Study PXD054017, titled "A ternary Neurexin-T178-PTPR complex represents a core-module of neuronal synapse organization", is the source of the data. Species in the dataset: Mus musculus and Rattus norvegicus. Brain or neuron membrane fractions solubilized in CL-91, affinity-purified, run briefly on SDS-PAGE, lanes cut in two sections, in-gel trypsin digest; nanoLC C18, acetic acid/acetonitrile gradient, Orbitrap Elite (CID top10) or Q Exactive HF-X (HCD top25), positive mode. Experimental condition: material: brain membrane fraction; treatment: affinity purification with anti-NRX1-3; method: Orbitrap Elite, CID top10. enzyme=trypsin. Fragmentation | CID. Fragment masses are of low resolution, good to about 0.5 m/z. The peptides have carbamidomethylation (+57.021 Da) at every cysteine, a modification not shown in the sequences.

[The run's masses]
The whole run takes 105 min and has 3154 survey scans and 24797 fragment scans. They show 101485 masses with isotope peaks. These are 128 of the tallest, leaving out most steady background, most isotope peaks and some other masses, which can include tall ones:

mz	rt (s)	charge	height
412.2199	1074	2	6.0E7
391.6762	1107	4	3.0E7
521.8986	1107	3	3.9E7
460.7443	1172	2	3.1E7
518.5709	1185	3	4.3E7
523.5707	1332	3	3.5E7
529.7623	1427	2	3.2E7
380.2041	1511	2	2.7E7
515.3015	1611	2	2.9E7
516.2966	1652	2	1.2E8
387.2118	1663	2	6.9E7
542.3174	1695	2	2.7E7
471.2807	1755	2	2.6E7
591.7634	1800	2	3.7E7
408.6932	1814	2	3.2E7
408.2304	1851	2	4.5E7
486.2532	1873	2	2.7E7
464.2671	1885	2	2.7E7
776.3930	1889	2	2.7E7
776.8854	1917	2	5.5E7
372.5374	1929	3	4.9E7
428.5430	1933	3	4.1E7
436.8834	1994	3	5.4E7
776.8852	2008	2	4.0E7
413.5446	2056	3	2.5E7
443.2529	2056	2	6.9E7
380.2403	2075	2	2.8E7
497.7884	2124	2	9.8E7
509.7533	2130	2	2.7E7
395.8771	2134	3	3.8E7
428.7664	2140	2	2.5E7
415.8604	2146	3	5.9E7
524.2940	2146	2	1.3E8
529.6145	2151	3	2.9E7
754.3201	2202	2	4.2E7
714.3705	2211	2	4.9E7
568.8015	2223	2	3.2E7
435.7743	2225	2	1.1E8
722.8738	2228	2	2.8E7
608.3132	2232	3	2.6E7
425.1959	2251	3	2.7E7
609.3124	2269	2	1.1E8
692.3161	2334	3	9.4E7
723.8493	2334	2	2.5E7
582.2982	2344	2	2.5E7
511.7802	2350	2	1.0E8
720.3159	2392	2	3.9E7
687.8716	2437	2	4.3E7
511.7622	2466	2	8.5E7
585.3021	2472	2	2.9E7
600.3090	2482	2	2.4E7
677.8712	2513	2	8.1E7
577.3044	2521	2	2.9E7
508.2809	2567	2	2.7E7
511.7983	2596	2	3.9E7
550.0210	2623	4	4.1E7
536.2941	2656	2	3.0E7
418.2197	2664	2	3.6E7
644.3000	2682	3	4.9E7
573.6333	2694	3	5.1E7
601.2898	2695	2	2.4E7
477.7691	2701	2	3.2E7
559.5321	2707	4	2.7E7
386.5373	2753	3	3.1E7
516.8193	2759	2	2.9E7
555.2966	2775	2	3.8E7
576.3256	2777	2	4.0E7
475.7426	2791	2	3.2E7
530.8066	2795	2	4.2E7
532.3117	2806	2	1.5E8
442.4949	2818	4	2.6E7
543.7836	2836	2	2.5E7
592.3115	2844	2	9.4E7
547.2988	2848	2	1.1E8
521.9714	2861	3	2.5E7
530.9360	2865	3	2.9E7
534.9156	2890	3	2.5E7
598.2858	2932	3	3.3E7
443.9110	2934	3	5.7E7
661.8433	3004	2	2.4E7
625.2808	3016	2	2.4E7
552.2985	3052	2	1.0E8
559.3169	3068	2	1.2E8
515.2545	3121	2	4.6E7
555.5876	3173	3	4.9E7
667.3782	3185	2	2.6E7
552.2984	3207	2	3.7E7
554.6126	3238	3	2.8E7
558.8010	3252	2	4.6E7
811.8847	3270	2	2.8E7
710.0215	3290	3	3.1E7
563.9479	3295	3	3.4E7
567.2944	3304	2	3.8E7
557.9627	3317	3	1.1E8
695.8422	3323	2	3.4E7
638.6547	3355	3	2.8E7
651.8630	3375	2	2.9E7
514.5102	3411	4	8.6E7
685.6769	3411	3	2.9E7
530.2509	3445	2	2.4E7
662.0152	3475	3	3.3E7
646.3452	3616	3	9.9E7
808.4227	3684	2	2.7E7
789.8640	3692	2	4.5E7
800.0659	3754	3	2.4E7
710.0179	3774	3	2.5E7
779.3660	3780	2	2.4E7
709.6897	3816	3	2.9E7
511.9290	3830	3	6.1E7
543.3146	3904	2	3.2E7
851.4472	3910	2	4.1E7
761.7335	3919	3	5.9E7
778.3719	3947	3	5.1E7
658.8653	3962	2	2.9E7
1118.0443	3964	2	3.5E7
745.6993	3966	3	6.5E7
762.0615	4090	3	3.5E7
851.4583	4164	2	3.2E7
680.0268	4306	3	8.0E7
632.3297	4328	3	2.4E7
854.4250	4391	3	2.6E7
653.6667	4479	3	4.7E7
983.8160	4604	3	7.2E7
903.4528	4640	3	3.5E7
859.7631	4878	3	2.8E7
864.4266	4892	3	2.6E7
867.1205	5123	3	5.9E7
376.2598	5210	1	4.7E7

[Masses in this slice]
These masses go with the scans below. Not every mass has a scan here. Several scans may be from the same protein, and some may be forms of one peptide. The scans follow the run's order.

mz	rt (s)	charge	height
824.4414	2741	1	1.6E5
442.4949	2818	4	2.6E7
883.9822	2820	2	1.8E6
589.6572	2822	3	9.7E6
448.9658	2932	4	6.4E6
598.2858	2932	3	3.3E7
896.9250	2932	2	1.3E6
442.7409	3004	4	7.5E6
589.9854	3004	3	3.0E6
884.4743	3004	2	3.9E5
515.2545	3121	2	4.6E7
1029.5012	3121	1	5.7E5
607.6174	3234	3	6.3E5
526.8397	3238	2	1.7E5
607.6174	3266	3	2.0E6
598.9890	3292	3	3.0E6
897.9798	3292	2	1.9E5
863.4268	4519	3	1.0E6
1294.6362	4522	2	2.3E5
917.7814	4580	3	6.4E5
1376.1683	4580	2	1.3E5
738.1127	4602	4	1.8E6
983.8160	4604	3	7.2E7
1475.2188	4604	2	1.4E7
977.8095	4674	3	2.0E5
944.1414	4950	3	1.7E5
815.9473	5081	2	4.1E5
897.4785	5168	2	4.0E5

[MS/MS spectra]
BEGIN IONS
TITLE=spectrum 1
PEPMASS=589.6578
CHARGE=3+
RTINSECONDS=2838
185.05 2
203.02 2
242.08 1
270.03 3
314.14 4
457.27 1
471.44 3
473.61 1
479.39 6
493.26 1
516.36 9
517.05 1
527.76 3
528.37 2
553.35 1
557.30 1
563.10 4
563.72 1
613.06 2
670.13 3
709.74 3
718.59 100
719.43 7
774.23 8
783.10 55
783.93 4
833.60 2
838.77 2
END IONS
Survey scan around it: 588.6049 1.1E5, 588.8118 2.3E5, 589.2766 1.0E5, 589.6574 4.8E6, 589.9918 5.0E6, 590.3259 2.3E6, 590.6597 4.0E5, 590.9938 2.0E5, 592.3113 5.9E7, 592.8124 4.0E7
Fragment assignments:
  185.05 b2-H2O
  203.02 b2
  314.14 b3-H2O
  471.44 y8(2+)
  479.39 y13(3+)
  516.36 y14-H2O(3+)
  527.76 y9(2+)
  613.06 y11(2+)
  670.13 y12(2+)
  718.59 y13(2+)
  783.10 y14(2+)
  833.60 y15(2+)
Candidates, best first:
1. TTEPNGLILFSHGKPR [99%]
Source protein: Neurexin-1 (Nrxn1, Q9CS84)

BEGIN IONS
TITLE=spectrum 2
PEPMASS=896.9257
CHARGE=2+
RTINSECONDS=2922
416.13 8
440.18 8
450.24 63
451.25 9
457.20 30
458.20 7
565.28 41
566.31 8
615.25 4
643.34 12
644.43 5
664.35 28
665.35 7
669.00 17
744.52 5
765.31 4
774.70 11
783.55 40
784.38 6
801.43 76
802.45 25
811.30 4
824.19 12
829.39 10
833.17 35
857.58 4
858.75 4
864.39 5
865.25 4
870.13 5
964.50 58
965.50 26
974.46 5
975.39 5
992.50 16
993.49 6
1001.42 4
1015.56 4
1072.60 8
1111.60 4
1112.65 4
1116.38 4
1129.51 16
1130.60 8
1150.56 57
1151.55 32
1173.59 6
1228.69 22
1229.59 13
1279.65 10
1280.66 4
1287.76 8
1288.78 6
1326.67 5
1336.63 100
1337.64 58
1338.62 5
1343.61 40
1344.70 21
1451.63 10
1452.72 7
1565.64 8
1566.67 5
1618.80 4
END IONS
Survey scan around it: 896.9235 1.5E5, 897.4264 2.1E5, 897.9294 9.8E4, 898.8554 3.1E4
Fragment assignments:
  440.18 b4-NH3
  450.24 y3
  451.25 y3+i
  457.20 b4
  458.20 b4+i
  565.28 y4
  566.31 y4+i
  615.25 a6
  643.34 b6
  644.43 b6+i
  664.35 y5
  665.35 y5+i
  669.00 y10(2+)
  783.55 y12(2+)
  801.43 y6
  802.45 y6+i
  811.30 b7-H2O
  829.39 b7
  833.17 y13(2+)
  964.50 y7
  965.50 y7+i
  974.46 b8-H2O
  992.50 b8
  993.49 b8+i
  1111.60 b9-H2O
  1129.51 b9
  1130.60 b9+i
  1150.56 y8
  1151.55 y8+i
  1228.69 b10
  1229.59 b10+i
  1279.65 y9
  1280.66 y9+i
  1326.67 b11-NH3
  1336.63 y10
  1337.64 y10+i
  1343.61 b11
  1344.70 b11+i
  1451.63 y11
  1452.72 y11+i
  1565.64 y12
  1566.67 y12+i
  1618.80 b13
Candidates, best first:
1. KVNDGEWYHVDFQR [99%]
Source protein: Neurexin-1 (Nrxn1, Q9CS84)

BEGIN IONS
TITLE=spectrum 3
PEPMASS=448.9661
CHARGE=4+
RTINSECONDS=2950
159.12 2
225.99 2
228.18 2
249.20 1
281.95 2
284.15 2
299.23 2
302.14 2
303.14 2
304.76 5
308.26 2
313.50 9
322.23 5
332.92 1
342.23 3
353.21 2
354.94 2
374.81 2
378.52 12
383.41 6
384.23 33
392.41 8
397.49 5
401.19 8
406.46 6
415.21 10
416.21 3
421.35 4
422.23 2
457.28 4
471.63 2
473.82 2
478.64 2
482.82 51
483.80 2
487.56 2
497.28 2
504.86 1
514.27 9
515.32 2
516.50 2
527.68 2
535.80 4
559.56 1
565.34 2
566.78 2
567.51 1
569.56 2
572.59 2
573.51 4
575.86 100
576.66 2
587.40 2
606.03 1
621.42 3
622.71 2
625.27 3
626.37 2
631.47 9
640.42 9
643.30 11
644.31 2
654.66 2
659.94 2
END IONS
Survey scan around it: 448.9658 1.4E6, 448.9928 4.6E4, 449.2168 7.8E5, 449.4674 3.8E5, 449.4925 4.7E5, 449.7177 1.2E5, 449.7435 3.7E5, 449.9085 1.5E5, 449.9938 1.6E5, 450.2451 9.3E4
Fragment assignments:
  228.18 b2
  342.23 b3
  378.52 y8-H2O(3+) or y8-NH3(3+)
  384.23 y8(3+)
  415.21 b7(2+)
  457.28 b4
  482.82 y7(2+)
  514.27 b5
  515.32 b5+i
  575.86 y8(2+)
  625.27 b6-H2O
  631.47 y9-H2O(2+)
  640.42 y9(2+)
  643.30 b6
  644.31 b6+i
Candidates, best first:
1. KVNDGEWYHVDFQR [99%]
Source protein: Neurexin-1 (Nrxn1, Q9CS84)

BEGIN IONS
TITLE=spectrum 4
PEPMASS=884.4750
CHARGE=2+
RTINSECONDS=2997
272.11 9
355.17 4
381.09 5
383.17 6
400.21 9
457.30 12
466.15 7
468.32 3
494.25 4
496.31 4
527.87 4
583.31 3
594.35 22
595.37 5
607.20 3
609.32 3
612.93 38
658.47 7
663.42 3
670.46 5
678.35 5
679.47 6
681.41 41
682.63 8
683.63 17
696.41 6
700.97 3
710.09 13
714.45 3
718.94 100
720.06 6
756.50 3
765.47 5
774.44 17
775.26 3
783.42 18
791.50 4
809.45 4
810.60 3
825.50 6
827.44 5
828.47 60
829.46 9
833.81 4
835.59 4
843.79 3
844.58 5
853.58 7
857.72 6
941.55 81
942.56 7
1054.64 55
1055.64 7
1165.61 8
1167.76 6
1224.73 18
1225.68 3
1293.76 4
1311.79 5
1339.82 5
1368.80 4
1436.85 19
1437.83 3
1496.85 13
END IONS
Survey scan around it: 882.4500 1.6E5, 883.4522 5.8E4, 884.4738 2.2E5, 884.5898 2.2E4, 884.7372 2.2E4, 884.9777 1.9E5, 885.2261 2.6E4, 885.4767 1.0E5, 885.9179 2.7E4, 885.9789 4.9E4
Relative to scan 1, the neutral mass is about 0.98 Da heavier. Shared peaks include that scan's y9(2+), y11(2+), y12(2+), y13(2+) and y14(2+).
Fragment assignments:
  272.11 y2
  383.17 y3-NH3
  400.21 y3
  457.30 y4
  527.87 y9(2+)
  583.31 b6-H2O
  594.35 y5
  595.37 y5+i
  612.93 y11(2+)
  663.42 y6-H2O
  670.46 y12(2+)
  681.41 y6
  696.41 b7-H2O
  710.09 y13-H2O(2+)
  714.45 b7
  718.94 y13(2+)
  774.44 y14-H2O(2+)
  783.42 y14(2+)
  809.45 b8-H2O
  827.44 b8
  828.47 y7
  829.46 y7+i
  941.55 y8
  942.56 y8+i
  1054.64 y9
  1055.64 y9+i
  1167.76 y10
  1224.73 y11
  1225.68 y11+i
  1293.76 b12-H2O
  1311.79 b12
  1339.82 y12
  1368.80 b13
  1436.85 y13
  1437.83 y13+i
  1496.85 b14
Candidates, best first:
1. TTEPN[+0.9840]GLILFSHGKPR [99%]
Source protein: Neurexin-1 (Nrxn1, Q9CS84)

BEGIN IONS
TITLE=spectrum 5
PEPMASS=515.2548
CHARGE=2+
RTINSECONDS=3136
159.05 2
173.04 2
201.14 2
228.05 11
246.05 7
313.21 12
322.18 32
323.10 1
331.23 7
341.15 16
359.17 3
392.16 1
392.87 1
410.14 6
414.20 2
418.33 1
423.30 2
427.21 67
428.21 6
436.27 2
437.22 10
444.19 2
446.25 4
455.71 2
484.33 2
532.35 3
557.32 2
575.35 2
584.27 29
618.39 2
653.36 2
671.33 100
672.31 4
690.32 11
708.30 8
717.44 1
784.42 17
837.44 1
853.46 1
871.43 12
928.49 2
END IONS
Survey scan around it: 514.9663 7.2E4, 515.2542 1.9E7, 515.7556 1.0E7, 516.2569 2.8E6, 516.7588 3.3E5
Fragment assignments:
  159.05 b2
  228.05 b3-H2O
  246.05 b3
  322.18 y2
  331.23 a4
  341.15 b4-H2O
  359.17 b4
  427.21 y7-H2O(2+)
  436.27 y7(2+)
  437.22 y3
  446.25 b5
  575.35 b6-H2O
  584.27 y4
  671.33 y5
  672.31 y5+i
  690.32 b7-H2O
  708.30 b7
  784.42 y6
  871.43 y7
Candidates, best first:
1. TGSISFDFR [99%]
Source protein: Neurexin-1 (Nrxn1, Q9CS84)

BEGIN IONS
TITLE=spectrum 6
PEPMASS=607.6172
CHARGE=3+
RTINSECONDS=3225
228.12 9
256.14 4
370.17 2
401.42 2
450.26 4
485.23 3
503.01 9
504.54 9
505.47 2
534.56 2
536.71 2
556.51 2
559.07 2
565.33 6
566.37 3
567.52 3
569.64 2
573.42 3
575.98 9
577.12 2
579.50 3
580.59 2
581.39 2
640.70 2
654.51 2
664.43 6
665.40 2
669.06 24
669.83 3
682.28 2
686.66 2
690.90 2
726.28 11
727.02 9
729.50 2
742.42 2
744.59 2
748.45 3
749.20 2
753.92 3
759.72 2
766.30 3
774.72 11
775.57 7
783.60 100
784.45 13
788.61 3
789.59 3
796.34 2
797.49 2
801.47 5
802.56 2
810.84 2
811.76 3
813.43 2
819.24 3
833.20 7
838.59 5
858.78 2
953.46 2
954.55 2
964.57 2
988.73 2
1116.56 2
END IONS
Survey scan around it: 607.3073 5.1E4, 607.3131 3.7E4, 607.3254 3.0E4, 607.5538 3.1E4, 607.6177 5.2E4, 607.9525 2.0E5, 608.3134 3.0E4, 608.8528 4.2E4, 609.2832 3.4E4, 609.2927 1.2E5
Compared with scan 2, the neutral mass is about 27.99 Da heavier. The peaks in common include scan 2's y3, y4, y5, y6, y10(2+), y12(2+) and y13(2+). Moved by the same mass: scan 2's b4 to 485.23.
Fragment assignments:
  228.12 a2
  256.14 b2
  401.42 y6(2+)
  450.26 y3
  485.23 b4
  565.33 y4
  566.37 y4+i
  575.98 y8(2+)
  579.50 b9(2+)
  664.43 y5
  665.40 y5+i
  669.06 y10(2+)
  726.28 y11(2+)
  774.72 y12-H2O(2+) or y12-NH3(2+)
  783.60 y12(2+)
  801.47 y6
  802.56 y6+i
  833.20 y13(2+)
Candidates, best first:
1. K[+27.9949]VNDGEWYHVDFQR [75%]
2. [+27.9949]-KVNDGEWYHVDFQR [15%]
Localization is not certain.
Source protein: Neurexin-1 (Nrxn1, Q9CS84)

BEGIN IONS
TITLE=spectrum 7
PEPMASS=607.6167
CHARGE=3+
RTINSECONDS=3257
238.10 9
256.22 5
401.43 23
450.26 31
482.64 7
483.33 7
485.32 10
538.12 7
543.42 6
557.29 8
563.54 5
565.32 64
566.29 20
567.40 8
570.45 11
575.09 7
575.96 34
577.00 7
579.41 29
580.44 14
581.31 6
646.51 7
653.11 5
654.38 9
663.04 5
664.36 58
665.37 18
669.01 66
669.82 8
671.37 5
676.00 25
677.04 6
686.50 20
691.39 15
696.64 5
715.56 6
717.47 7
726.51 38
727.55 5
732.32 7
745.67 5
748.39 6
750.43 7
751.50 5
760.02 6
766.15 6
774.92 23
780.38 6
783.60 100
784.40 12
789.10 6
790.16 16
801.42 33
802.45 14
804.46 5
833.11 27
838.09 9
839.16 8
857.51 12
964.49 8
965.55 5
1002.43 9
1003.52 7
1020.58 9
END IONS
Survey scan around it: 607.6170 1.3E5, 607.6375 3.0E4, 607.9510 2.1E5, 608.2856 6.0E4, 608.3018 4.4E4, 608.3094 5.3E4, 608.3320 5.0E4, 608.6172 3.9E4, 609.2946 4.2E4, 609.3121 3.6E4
Compared with scan 2, the neutral mass is about 27.99 Da heavier. Shared peaks include that scan's y3, y4, y5, y6, y7, y10(2+), y12(2+) and y13(2+). Moved by the same mass: scan 2's b4 to 485.32, b6 to 671.37, b7 to 857.51, b8 to 1020.58.
Fragment assignments:
  238.10 b2-H2O
  256.22 b2
  401.43 y6(2+)
  450.26 y3
  485.32 b4
  565.32 y4
  566.29 y4+i
  570.45 b9-H2O(2+)
  575.96 y8(2+)
  579.41 b9(2+)
  654.38 b6-NH3
  664.36 y5
  665.37 y5+i
  669.01 y10(2+)
  671.37 b6
  686.50 b11(2+)
  726.51 y11(2+)
  760.02 b12(2+)
  783.60 y12(2+)
  801.42 y6
  802.45 y6+i
  833.11 y13(2+)
  857.51 b7
  964.49 y7
  965.55 y7+i
  1002.43 b8-H2O
  1003.52 b8-H2O+i
  1020.58 b8
Candidates, best first:
1. [+27.9949]-KVNDGEWYHVDFQR [65%]
2. K[+27.9949]VNDGEWYHVDFQR [25%]
Localization is not certain.
Source protein: Neurexin-1 (Nrxn1, Q9CS84)

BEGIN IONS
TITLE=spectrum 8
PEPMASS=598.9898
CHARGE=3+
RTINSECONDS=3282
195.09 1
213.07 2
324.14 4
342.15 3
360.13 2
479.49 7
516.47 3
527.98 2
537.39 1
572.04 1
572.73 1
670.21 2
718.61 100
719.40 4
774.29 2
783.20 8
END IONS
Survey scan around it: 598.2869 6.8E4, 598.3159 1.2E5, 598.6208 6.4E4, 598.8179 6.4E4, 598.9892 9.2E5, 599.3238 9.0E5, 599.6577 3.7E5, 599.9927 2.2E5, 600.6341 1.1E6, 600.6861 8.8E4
Fragment assignments:
  342.15 b3-H2O
  360.13 b3
  479.49 y13(3+)
  718.61 y13(2+)
  783.20 y14(2+)
Candidates, best first:
1. [+27.9949]-TTEPNGLILFSHGKPR [25%]
2. TT[+27.9949]EPNGLILFSHGKPR [5%]
3. T[+27.9949]TEPNGLILFSHGKPR [5%]
Localization is not certain.
Source protein: Neurexin-1 (Nrxn1, Q9CS84), if the peptide is right

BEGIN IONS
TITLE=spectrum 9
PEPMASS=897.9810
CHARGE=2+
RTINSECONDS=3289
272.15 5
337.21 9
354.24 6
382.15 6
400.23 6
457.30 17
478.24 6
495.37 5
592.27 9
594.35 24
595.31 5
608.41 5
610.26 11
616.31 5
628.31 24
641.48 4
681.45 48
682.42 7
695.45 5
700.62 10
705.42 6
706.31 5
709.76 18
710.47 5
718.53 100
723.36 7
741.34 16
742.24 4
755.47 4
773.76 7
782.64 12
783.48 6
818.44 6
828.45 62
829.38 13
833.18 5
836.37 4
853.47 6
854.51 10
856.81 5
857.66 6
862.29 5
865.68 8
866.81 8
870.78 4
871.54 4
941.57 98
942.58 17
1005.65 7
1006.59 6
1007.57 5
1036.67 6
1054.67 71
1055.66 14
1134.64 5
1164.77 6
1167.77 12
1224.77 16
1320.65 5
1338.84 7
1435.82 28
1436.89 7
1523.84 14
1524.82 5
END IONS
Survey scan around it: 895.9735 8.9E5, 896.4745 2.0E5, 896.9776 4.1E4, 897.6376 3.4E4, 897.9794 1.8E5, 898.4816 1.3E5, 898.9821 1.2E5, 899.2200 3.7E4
Against scan 4, this peptide measures about 27.01 Da heavier. Shared peaks include that scan's y5, y6, y7, y8, y9, y10, y11 and y13(2+). Moved by the same mass: that scan's b7 to 741.34, b8 to 854.51, b14 to 1523.84.
Fragment assignments:
  272.15 y2
  400.23 y3
  457.30 y4 or b4
  594.35 y5
  595.31 y5+i
  610.26 b6-H2O
  628.31 b6
  681.45 y6
  682.42 y6+i
  718.53 y13(2+)
  723.36 b7-H2O
  741.34 b7
  742.24 b7+i
  828.45 y7
  829.38 y7+i
  836.37 b8-H2O
  854.51 b8
  941.57 y8
  942.58 y8+i
  1036.67 y9-H2O
  1054.67 y9
  1055.66 y9+i
  1167.77 y10
  1224.77 y11
  1320.65 b12-H2O
  1435.82 y13
  1436.89 y13+i
  1523.84 b14
  1524.82 b14+i
Candidates, best first:
1. [+27.9949]-TTEPNGLILFSHGKPR [60%]
2. T[+27.9949]TEPNGLILFSHGKPR [25%]
3. TT[+27.9949]EPNGLILFSHGKPR [10%]
Localization is not certain.
Source protein: Neurexin-1 (Nrxn1, Q9CS84)

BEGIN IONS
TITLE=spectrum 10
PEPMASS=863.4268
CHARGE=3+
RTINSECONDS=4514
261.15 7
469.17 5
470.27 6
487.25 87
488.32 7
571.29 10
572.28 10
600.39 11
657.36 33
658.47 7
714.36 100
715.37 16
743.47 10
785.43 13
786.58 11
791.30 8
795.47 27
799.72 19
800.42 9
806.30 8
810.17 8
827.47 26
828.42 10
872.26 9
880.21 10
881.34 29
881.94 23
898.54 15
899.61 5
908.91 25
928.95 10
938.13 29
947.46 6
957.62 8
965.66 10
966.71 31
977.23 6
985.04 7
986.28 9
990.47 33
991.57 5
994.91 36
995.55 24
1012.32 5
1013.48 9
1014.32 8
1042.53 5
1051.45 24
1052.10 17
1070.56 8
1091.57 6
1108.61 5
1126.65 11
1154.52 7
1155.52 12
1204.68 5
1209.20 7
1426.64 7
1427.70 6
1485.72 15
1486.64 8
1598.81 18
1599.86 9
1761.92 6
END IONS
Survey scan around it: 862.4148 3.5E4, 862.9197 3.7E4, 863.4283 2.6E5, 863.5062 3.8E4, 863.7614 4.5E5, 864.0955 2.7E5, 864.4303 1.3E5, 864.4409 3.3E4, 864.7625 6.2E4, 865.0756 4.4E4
Fragment assignments:
  261.15 y2
  470.27 y4-NH3
  487.25 y4
  488.32 y4+i
  600.39 y5
  657.36 y6
  658.47 y6+i
  714.36 y7
  715.37 y7+i
  743.47 b14(2+)
  785.43 b8
  827.47 y8
  828.42 y8+i
  881.34 b16(2+)
  898.54 b9
  899.61 b9+i
  928.95 b17-H2O(2+)
  938.13 b17(2+)
  957.62 b18-H2O(2+)
  966.71 b18(2+)
  986.28 b19-H2O(2+)
  990.47 y9
  991.57 y9+i
  994.91 b19(2+)
  1013.48 b10
  1042.53 b20-H2O(2+)
  1051.45 b20(2+)
  1108.61 b11-H2O
  1126.65 b11
  1155.52 b22-H2O(2+)
  1485.72 b14
  1486.64 b14+i
  1598.81 b15
  1599.86 b15+i
  1761.92 b16
Candidates, best first:
1. TAPGESEILDLDDELYLGGLPENK [99%]
Source protein: Neurexin-1 (Nrxn1, Q9CS84)

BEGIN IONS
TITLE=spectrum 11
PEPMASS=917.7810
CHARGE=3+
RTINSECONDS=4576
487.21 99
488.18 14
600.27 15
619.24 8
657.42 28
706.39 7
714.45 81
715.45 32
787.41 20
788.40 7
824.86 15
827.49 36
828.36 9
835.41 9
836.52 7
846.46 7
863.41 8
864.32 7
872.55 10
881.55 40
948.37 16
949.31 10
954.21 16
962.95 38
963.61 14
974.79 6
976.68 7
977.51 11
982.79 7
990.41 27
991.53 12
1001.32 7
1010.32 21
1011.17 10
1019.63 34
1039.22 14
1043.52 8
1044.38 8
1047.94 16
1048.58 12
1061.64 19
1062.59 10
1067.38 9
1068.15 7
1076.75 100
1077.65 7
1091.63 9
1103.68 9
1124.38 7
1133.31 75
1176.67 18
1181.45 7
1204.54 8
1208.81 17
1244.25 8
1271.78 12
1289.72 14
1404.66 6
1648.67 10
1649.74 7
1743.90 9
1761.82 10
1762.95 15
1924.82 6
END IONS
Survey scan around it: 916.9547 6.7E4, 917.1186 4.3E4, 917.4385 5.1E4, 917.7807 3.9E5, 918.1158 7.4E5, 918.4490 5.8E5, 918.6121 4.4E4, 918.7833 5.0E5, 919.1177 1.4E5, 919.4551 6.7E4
Against scan 10, the neutral mass is about 163.06 Da heavier. Recurring here: scan 10's y4, y5, y6, y7, y8 and y9. Shifted by that mass: scan 10's b8 to 948.37 (b9 here), b9 to 1061.64 (b10 here), b10 to 1176.67 (b11 here), b11 to 1289.72 (b12 here), b14 to 1648.67 (b15 here).
Fragment assignments:
  487.21 y4
  488.18 y4+i
  600.27 y5
  619.24 b6
  657.42 y6
  706.39 b7
  714.45 y7
  715.45 y7+i
  824.86 b15(2+)
  827.49 y8
  828.36 y8+i
  835.41 b8
  872.55 b16-H2O(2+)
  881.55 b16(2+)
  948.37 b9
  949.31 b9+i
  954.21 b17-H2O(2+)
  962.95 b17(2+)
  990.41 y9
  991.53 y9+i
  1019.63 b18(2+)
  1039.22 b19-H2O(2+)
  1043.52 b10-H2O
  1047.94 b19(2+)
  1061.64 b10
  1062.59 b10+i
  1067.38 y19(2+)
  1076.75 b20(2+)
  1103.68 y10
  1133.31 b21(2+)
  1176.67 b11
  1181.45 b22(2+)
  1208.81 y22(2+)
  1244.25 y23(2+)
  1289.72 b12
  1404.66 b13
  1648.67 b15
  1649.74 b15+i
  1743.90 b16-H2O
  1761.82 b16
  1924.82 b17
Candidates, best first:
1. YTAPGESEILDLDDELYLGGLPENK [99%]
Source protein: Neurexin-1 (Nrxn1, Q9CS84)

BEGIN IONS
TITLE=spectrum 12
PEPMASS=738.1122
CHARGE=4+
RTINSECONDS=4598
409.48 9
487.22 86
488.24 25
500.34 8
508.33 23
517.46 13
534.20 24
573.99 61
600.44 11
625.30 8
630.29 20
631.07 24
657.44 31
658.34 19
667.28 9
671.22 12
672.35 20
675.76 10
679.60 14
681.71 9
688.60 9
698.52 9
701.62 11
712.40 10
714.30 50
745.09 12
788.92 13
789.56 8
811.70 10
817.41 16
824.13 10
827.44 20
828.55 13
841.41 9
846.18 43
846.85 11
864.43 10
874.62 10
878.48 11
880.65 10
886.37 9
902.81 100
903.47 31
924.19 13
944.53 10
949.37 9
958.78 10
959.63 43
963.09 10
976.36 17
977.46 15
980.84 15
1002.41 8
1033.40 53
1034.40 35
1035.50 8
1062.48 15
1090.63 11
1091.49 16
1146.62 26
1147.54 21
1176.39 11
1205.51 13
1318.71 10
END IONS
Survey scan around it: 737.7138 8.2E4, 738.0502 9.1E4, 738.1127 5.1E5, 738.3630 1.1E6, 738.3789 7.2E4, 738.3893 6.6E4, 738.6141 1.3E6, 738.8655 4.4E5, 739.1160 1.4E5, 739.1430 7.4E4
Relative to scan 11, the neutral mass is about 198.10 Da heavier. Recurring here: that scan's y4, y5, y6, y7 and y8. Moved by the same mass, divided by the ion's charge: scan 11's b6 to 817.41 (b8 here), b8 to 1033.40 (b10 here), b9 to 1146.62 (b11 here), b15(2+) to 924.19 (b17(2+) here).
Fragment assignments:
  487.22 y4
  488.24 y4+i
  534.20 b5
  573.99 b11(2+)
  600.44 y5
  657.44 y6
  714.30 y7
  817.41 b8
  827.44 y8
  828.55 y8+i
  846.18 y15(2+)
  886.37 b9-H2O
  902.81 y16(2+)
  924.19 b17(2+)
  1033.40 b10
  1034.40 b10+i
  1146.62 b11
  1147.54 b11+i
Candidates, best first:
1. TPYTAPGESEILDLDDELYLGGLPENK [90%]
Source protein: Neurexin-1 (Nrxn1, Q9CS84)

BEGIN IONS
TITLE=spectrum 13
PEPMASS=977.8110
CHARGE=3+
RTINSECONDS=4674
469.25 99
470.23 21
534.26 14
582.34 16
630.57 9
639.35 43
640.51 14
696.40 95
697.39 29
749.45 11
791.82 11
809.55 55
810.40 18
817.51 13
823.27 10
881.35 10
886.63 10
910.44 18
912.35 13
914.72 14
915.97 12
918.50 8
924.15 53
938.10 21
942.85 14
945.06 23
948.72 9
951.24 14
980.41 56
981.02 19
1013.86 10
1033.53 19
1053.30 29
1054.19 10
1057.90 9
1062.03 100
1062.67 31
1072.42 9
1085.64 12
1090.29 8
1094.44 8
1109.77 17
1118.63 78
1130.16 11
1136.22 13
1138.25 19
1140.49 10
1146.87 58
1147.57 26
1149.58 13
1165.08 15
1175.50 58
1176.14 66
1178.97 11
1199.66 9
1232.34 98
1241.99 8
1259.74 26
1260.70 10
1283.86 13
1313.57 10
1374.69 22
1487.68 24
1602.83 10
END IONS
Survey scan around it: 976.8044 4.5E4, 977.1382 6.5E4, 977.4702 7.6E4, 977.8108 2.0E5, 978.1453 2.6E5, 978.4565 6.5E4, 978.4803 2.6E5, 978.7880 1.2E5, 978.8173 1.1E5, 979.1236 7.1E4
Compared with scan 12, the neutral mass is about 18.01 Da lighter. The peaks in common include that scan's b5, b8, b10 and b17(2+). Shifted by that mass: scan 12's y4 to 469.25, y5 to 582.34, y6 to 639.35, y7 to 696.40, y8 to 809.55.
Fragment assignments:
  469.25 y4
  470.23 y4+i
  534.26 b5
  582.34 y5
  639.35 y6
  640.51 y6+i
  696.40 y7
  697.39 y7+i
  809.55 y8
  810.40 y8+i
  817.51 b8
  924.15 b17(2+)
  980.41 b18(2+)
  1033.53 b10
  1062.03 b19(2+)
  1085.64 y10
  1109.77 b20-H2O(2+)
  1118.63 b20(2+)
  1138.25 b21-H2O(2+)
  1146.87 b21(2+)
  1175.50 b22(2+)
  1199.66 y22(2+)
  1232.34 b23(2+)
  1259.74 b12
  1260.70 b12+i
  1374.69 b13
  1487.68 b14
  1602.83 b15
Candidates, best first:
1. TPYTAPGESEILDLDDELYLGGLPE[-18.0106]NK [85%]
Source protein: Neurexin-1 (Nrxn1, Q9CS84)

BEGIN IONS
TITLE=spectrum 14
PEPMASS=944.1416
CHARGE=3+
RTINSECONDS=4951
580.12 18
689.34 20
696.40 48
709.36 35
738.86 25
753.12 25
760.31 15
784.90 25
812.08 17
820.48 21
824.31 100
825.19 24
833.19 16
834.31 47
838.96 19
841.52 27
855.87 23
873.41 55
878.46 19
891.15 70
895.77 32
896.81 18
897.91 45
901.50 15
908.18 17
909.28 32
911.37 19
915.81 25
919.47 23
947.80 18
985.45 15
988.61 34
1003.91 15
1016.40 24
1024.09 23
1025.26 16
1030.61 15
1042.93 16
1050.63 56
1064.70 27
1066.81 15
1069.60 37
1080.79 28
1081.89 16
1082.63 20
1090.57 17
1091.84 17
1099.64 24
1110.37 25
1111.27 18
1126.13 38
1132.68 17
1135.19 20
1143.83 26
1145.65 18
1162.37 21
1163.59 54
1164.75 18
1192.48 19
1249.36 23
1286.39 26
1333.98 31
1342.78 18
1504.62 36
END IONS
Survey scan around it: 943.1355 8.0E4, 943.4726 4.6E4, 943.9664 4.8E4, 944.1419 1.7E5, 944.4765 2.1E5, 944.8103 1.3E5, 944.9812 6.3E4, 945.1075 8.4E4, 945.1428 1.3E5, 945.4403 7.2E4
Fragment assignments:
  696.40 b12(2+)
  709.36 y7
  753.12 b13(2+)
  824.31 y8
  825.19 y8+i
  834.31 b14(2+)
  891.15 b15(2+)
  911.37 y24(3+)
  919.47 y9-H2O
  1003.91 b17(2+)
  1050.63 y10
  1069.60 y19(2+)
  1082.63 b9
  1126.13 y20(2+)
  1135.19 b19(2+)
  1163.59 y11
  1164.75 y11+i
  1286.39 b23(2+)
  1342.78 b24(2+)
  1504.62 b13
Candidates, best first:
1. VDFFAIEM[+15.9949]LDGHLYLLLDM[+15.9949]GSGTIK [99%]
Source protein: Neurexin-1 (Nrxn1, Q9CS84)

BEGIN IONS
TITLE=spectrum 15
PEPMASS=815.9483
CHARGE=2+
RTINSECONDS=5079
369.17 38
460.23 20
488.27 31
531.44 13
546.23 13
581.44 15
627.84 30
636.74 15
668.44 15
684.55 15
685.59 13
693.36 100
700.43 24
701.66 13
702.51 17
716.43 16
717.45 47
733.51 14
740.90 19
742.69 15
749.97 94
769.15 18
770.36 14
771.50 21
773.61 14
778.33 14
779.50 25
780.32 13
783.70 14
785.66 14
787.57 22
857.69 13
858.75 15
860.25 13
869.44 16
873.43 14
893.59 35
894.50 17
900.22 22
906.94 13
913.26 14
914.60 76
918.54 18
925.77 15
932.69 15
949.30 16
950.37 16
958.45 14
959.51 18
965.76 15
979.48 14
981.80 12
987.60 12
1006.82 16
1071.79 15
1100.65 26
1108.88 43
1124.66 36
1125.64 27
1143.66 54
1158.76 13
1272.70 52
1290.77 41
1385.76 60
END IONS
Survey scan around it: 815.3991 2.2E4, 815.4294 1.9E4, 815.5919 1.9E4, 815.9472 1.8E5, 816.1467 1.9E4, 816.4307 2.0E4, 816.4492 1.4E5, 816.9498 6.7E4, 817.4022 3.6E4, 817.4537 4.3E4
Fragment assignments:
  488.27 b5
  531.44 y5
  668.44 b7-H2O
  700.43 y6-NH3
  717.45 y6
  914.60 b9
  1100.65 b10
  1143.66 y10
  1272.70 b12
  1290.77 y11
  1385.76 b13
Candidates, best first:
1. AGLVFPTEVWTALLN [90%]
Source protein: Neurexin-1 (Nrxn1, Q9CS84)

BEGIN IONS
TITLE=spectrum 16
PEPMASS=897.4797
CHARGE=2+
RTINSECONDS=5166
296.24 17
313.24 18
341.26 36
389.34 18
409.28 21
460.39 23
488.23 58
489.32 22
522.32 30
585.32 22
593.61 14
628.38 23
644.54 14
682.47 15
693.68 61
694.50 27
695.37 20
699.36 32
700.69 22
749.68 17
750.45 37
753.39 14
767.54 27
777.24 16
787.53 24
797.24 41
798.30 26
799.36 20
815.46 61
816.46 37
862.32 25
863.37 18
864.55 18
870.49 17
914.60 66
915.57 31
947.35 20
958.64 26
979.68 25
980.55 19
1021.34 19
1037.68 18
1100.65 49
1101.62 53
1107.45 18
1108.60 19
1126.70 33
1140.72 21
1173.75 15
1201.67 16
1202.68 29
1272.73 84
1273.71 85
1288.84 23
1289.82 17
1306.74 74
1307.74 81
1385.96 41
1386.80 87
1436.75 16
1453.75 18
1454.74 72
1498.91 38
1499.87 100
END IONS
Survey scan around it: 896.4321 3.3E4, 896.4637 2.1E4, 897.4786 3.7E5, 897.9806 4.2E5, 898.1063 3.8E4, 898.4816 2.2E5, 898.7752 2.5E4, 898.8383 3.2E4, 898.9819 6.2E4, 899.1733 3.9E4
Relative to scan 15, the neutral mass is about 163.06 Da heavier. Shared peaks include that scan's b5, b9, b10 and b12. Shifted by that mass: that scan's y10 to 1306.74 (y11 here), y11 to 1453.75 (y12 here).
Fragment assignments:
  296.24 y2
  313.24 a4
  341.26 b4
  409.28 y3
  460.39 a5
  488.23 b5
  489.32 b5+i
  522.32 y4
  585.32 b6
  787.53 a8
  815.46 b8
  816.46 b8+i
  914.60 b9
  915.57 b9+i
  979.68 y8
  980.55 y8+i
  1100.65 b10
  1108.60 y9
  1201.67 b11
  1272.73 b12
  1306.74 y11
  1436.75 y12-NH3
  1453.75 y12
  1498.91 b14
Candidates, best first:
1. AGLVFPTEVWTALLNY [99%]
Source protein: Neurexin-1 (Nrxn1, Q9CS84)

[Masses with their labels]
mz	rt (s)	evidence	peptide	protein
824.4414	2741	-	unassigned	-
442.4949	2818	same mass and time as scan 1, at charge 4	TTEPNGLILFSHGKPR	Nrxn1
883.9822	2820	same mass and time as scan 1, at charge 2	TTEPNGLILFSHGKPR	Nrxn1
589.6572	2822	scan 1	TTEPNGLILFSHGKPR	Nrxn1
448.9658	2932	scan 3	KVNDGEWYHVDFQR	Nrxn1
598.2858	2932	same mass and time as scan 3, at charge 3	KVNDGEWYHVDFQR	Nrxn1
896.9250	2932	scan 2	KVNDGEWYHVDFQR	Nrxn1
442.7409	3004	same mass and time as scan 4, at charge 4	TTEPN[+0.9840]GLILFSHGKPR	Nrxn1
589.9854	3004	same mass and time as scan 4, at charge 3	TTEPN[+0.9840]GLILFSHGKPR	Nrxn1
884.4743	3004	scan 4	TTEPN[+0.9840]GLILFSHGKPR	Nrxn1
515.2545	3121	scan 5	TGSISFDFR	Nrxn1
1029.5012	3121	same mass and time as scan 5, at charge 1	TGSISFDFR	Nrxn1
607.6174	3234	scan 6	K[+27.9949]VNDGEWYHVDFQR (site uncertain)	Nrxn1
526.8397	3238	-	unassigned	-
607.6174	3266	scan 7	[+27.9949]-KVNDGEWYHVDFQR (site uncertain)	Nrxn1
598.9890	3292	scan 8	[+27.9949]-TTEPNGLILFSHGKPR (only a guess)	Nrxn1, if the peptide is right
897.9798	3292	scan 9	[+27.9949]-TTEPNGLILFSHGKPR (site uncertain)	Nrxn1
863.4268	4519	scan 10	TAPGESEILDLDDELYLGGLPENK	Nrxn1
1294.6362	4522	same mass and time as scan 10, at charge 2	TAPGESEILDLDDELYLGGLPENK	Nrxn1
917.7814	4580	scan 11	YTAPGESEILDLDDELYLGGLPENK	Nrxn1
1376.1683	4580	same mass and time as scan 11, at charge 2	YTAPGESEILDLDDELYLGGLPENK	Nrxn1
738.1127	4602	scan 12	TPYTAPGESEILDLDDELYLGGLPENK	Nrxn1
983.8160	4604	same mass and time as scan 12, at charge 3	TPYTAPGESEILDLDDELYLGGLPENK	Nrxn1
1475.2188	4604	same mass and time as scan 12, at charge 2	TPYTAPGESEILDLDDELYLGGLPENK	Nrxn1
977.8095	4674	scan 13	TPYTAPGESEILDLDDELYLGGLPE[-18.0106]NK	Nrxn1
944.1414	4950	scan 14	VDFFAIEM[+15.9949]LDGHLYLLLDM[+15.9949]GSGTIK	Nrxn1
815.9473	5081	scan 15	AGLVFPTEVWTALLN	Nrxn1
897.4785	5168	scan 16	AGLVFPTEVWTALLNY	Nrxn1

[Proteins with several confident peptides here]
- Scans 1, 2, 3, 4, 5, 6, 7, 9, 10, 11, 12, 13, 14, 15 and 16: 9 peptides of Neurexin-1 (Nrxn1, Q9CS84). These scans cover residues 508-532, 545-569, 576-589 and 603-645 of its 1514 residues. Scan 8 may belong here too.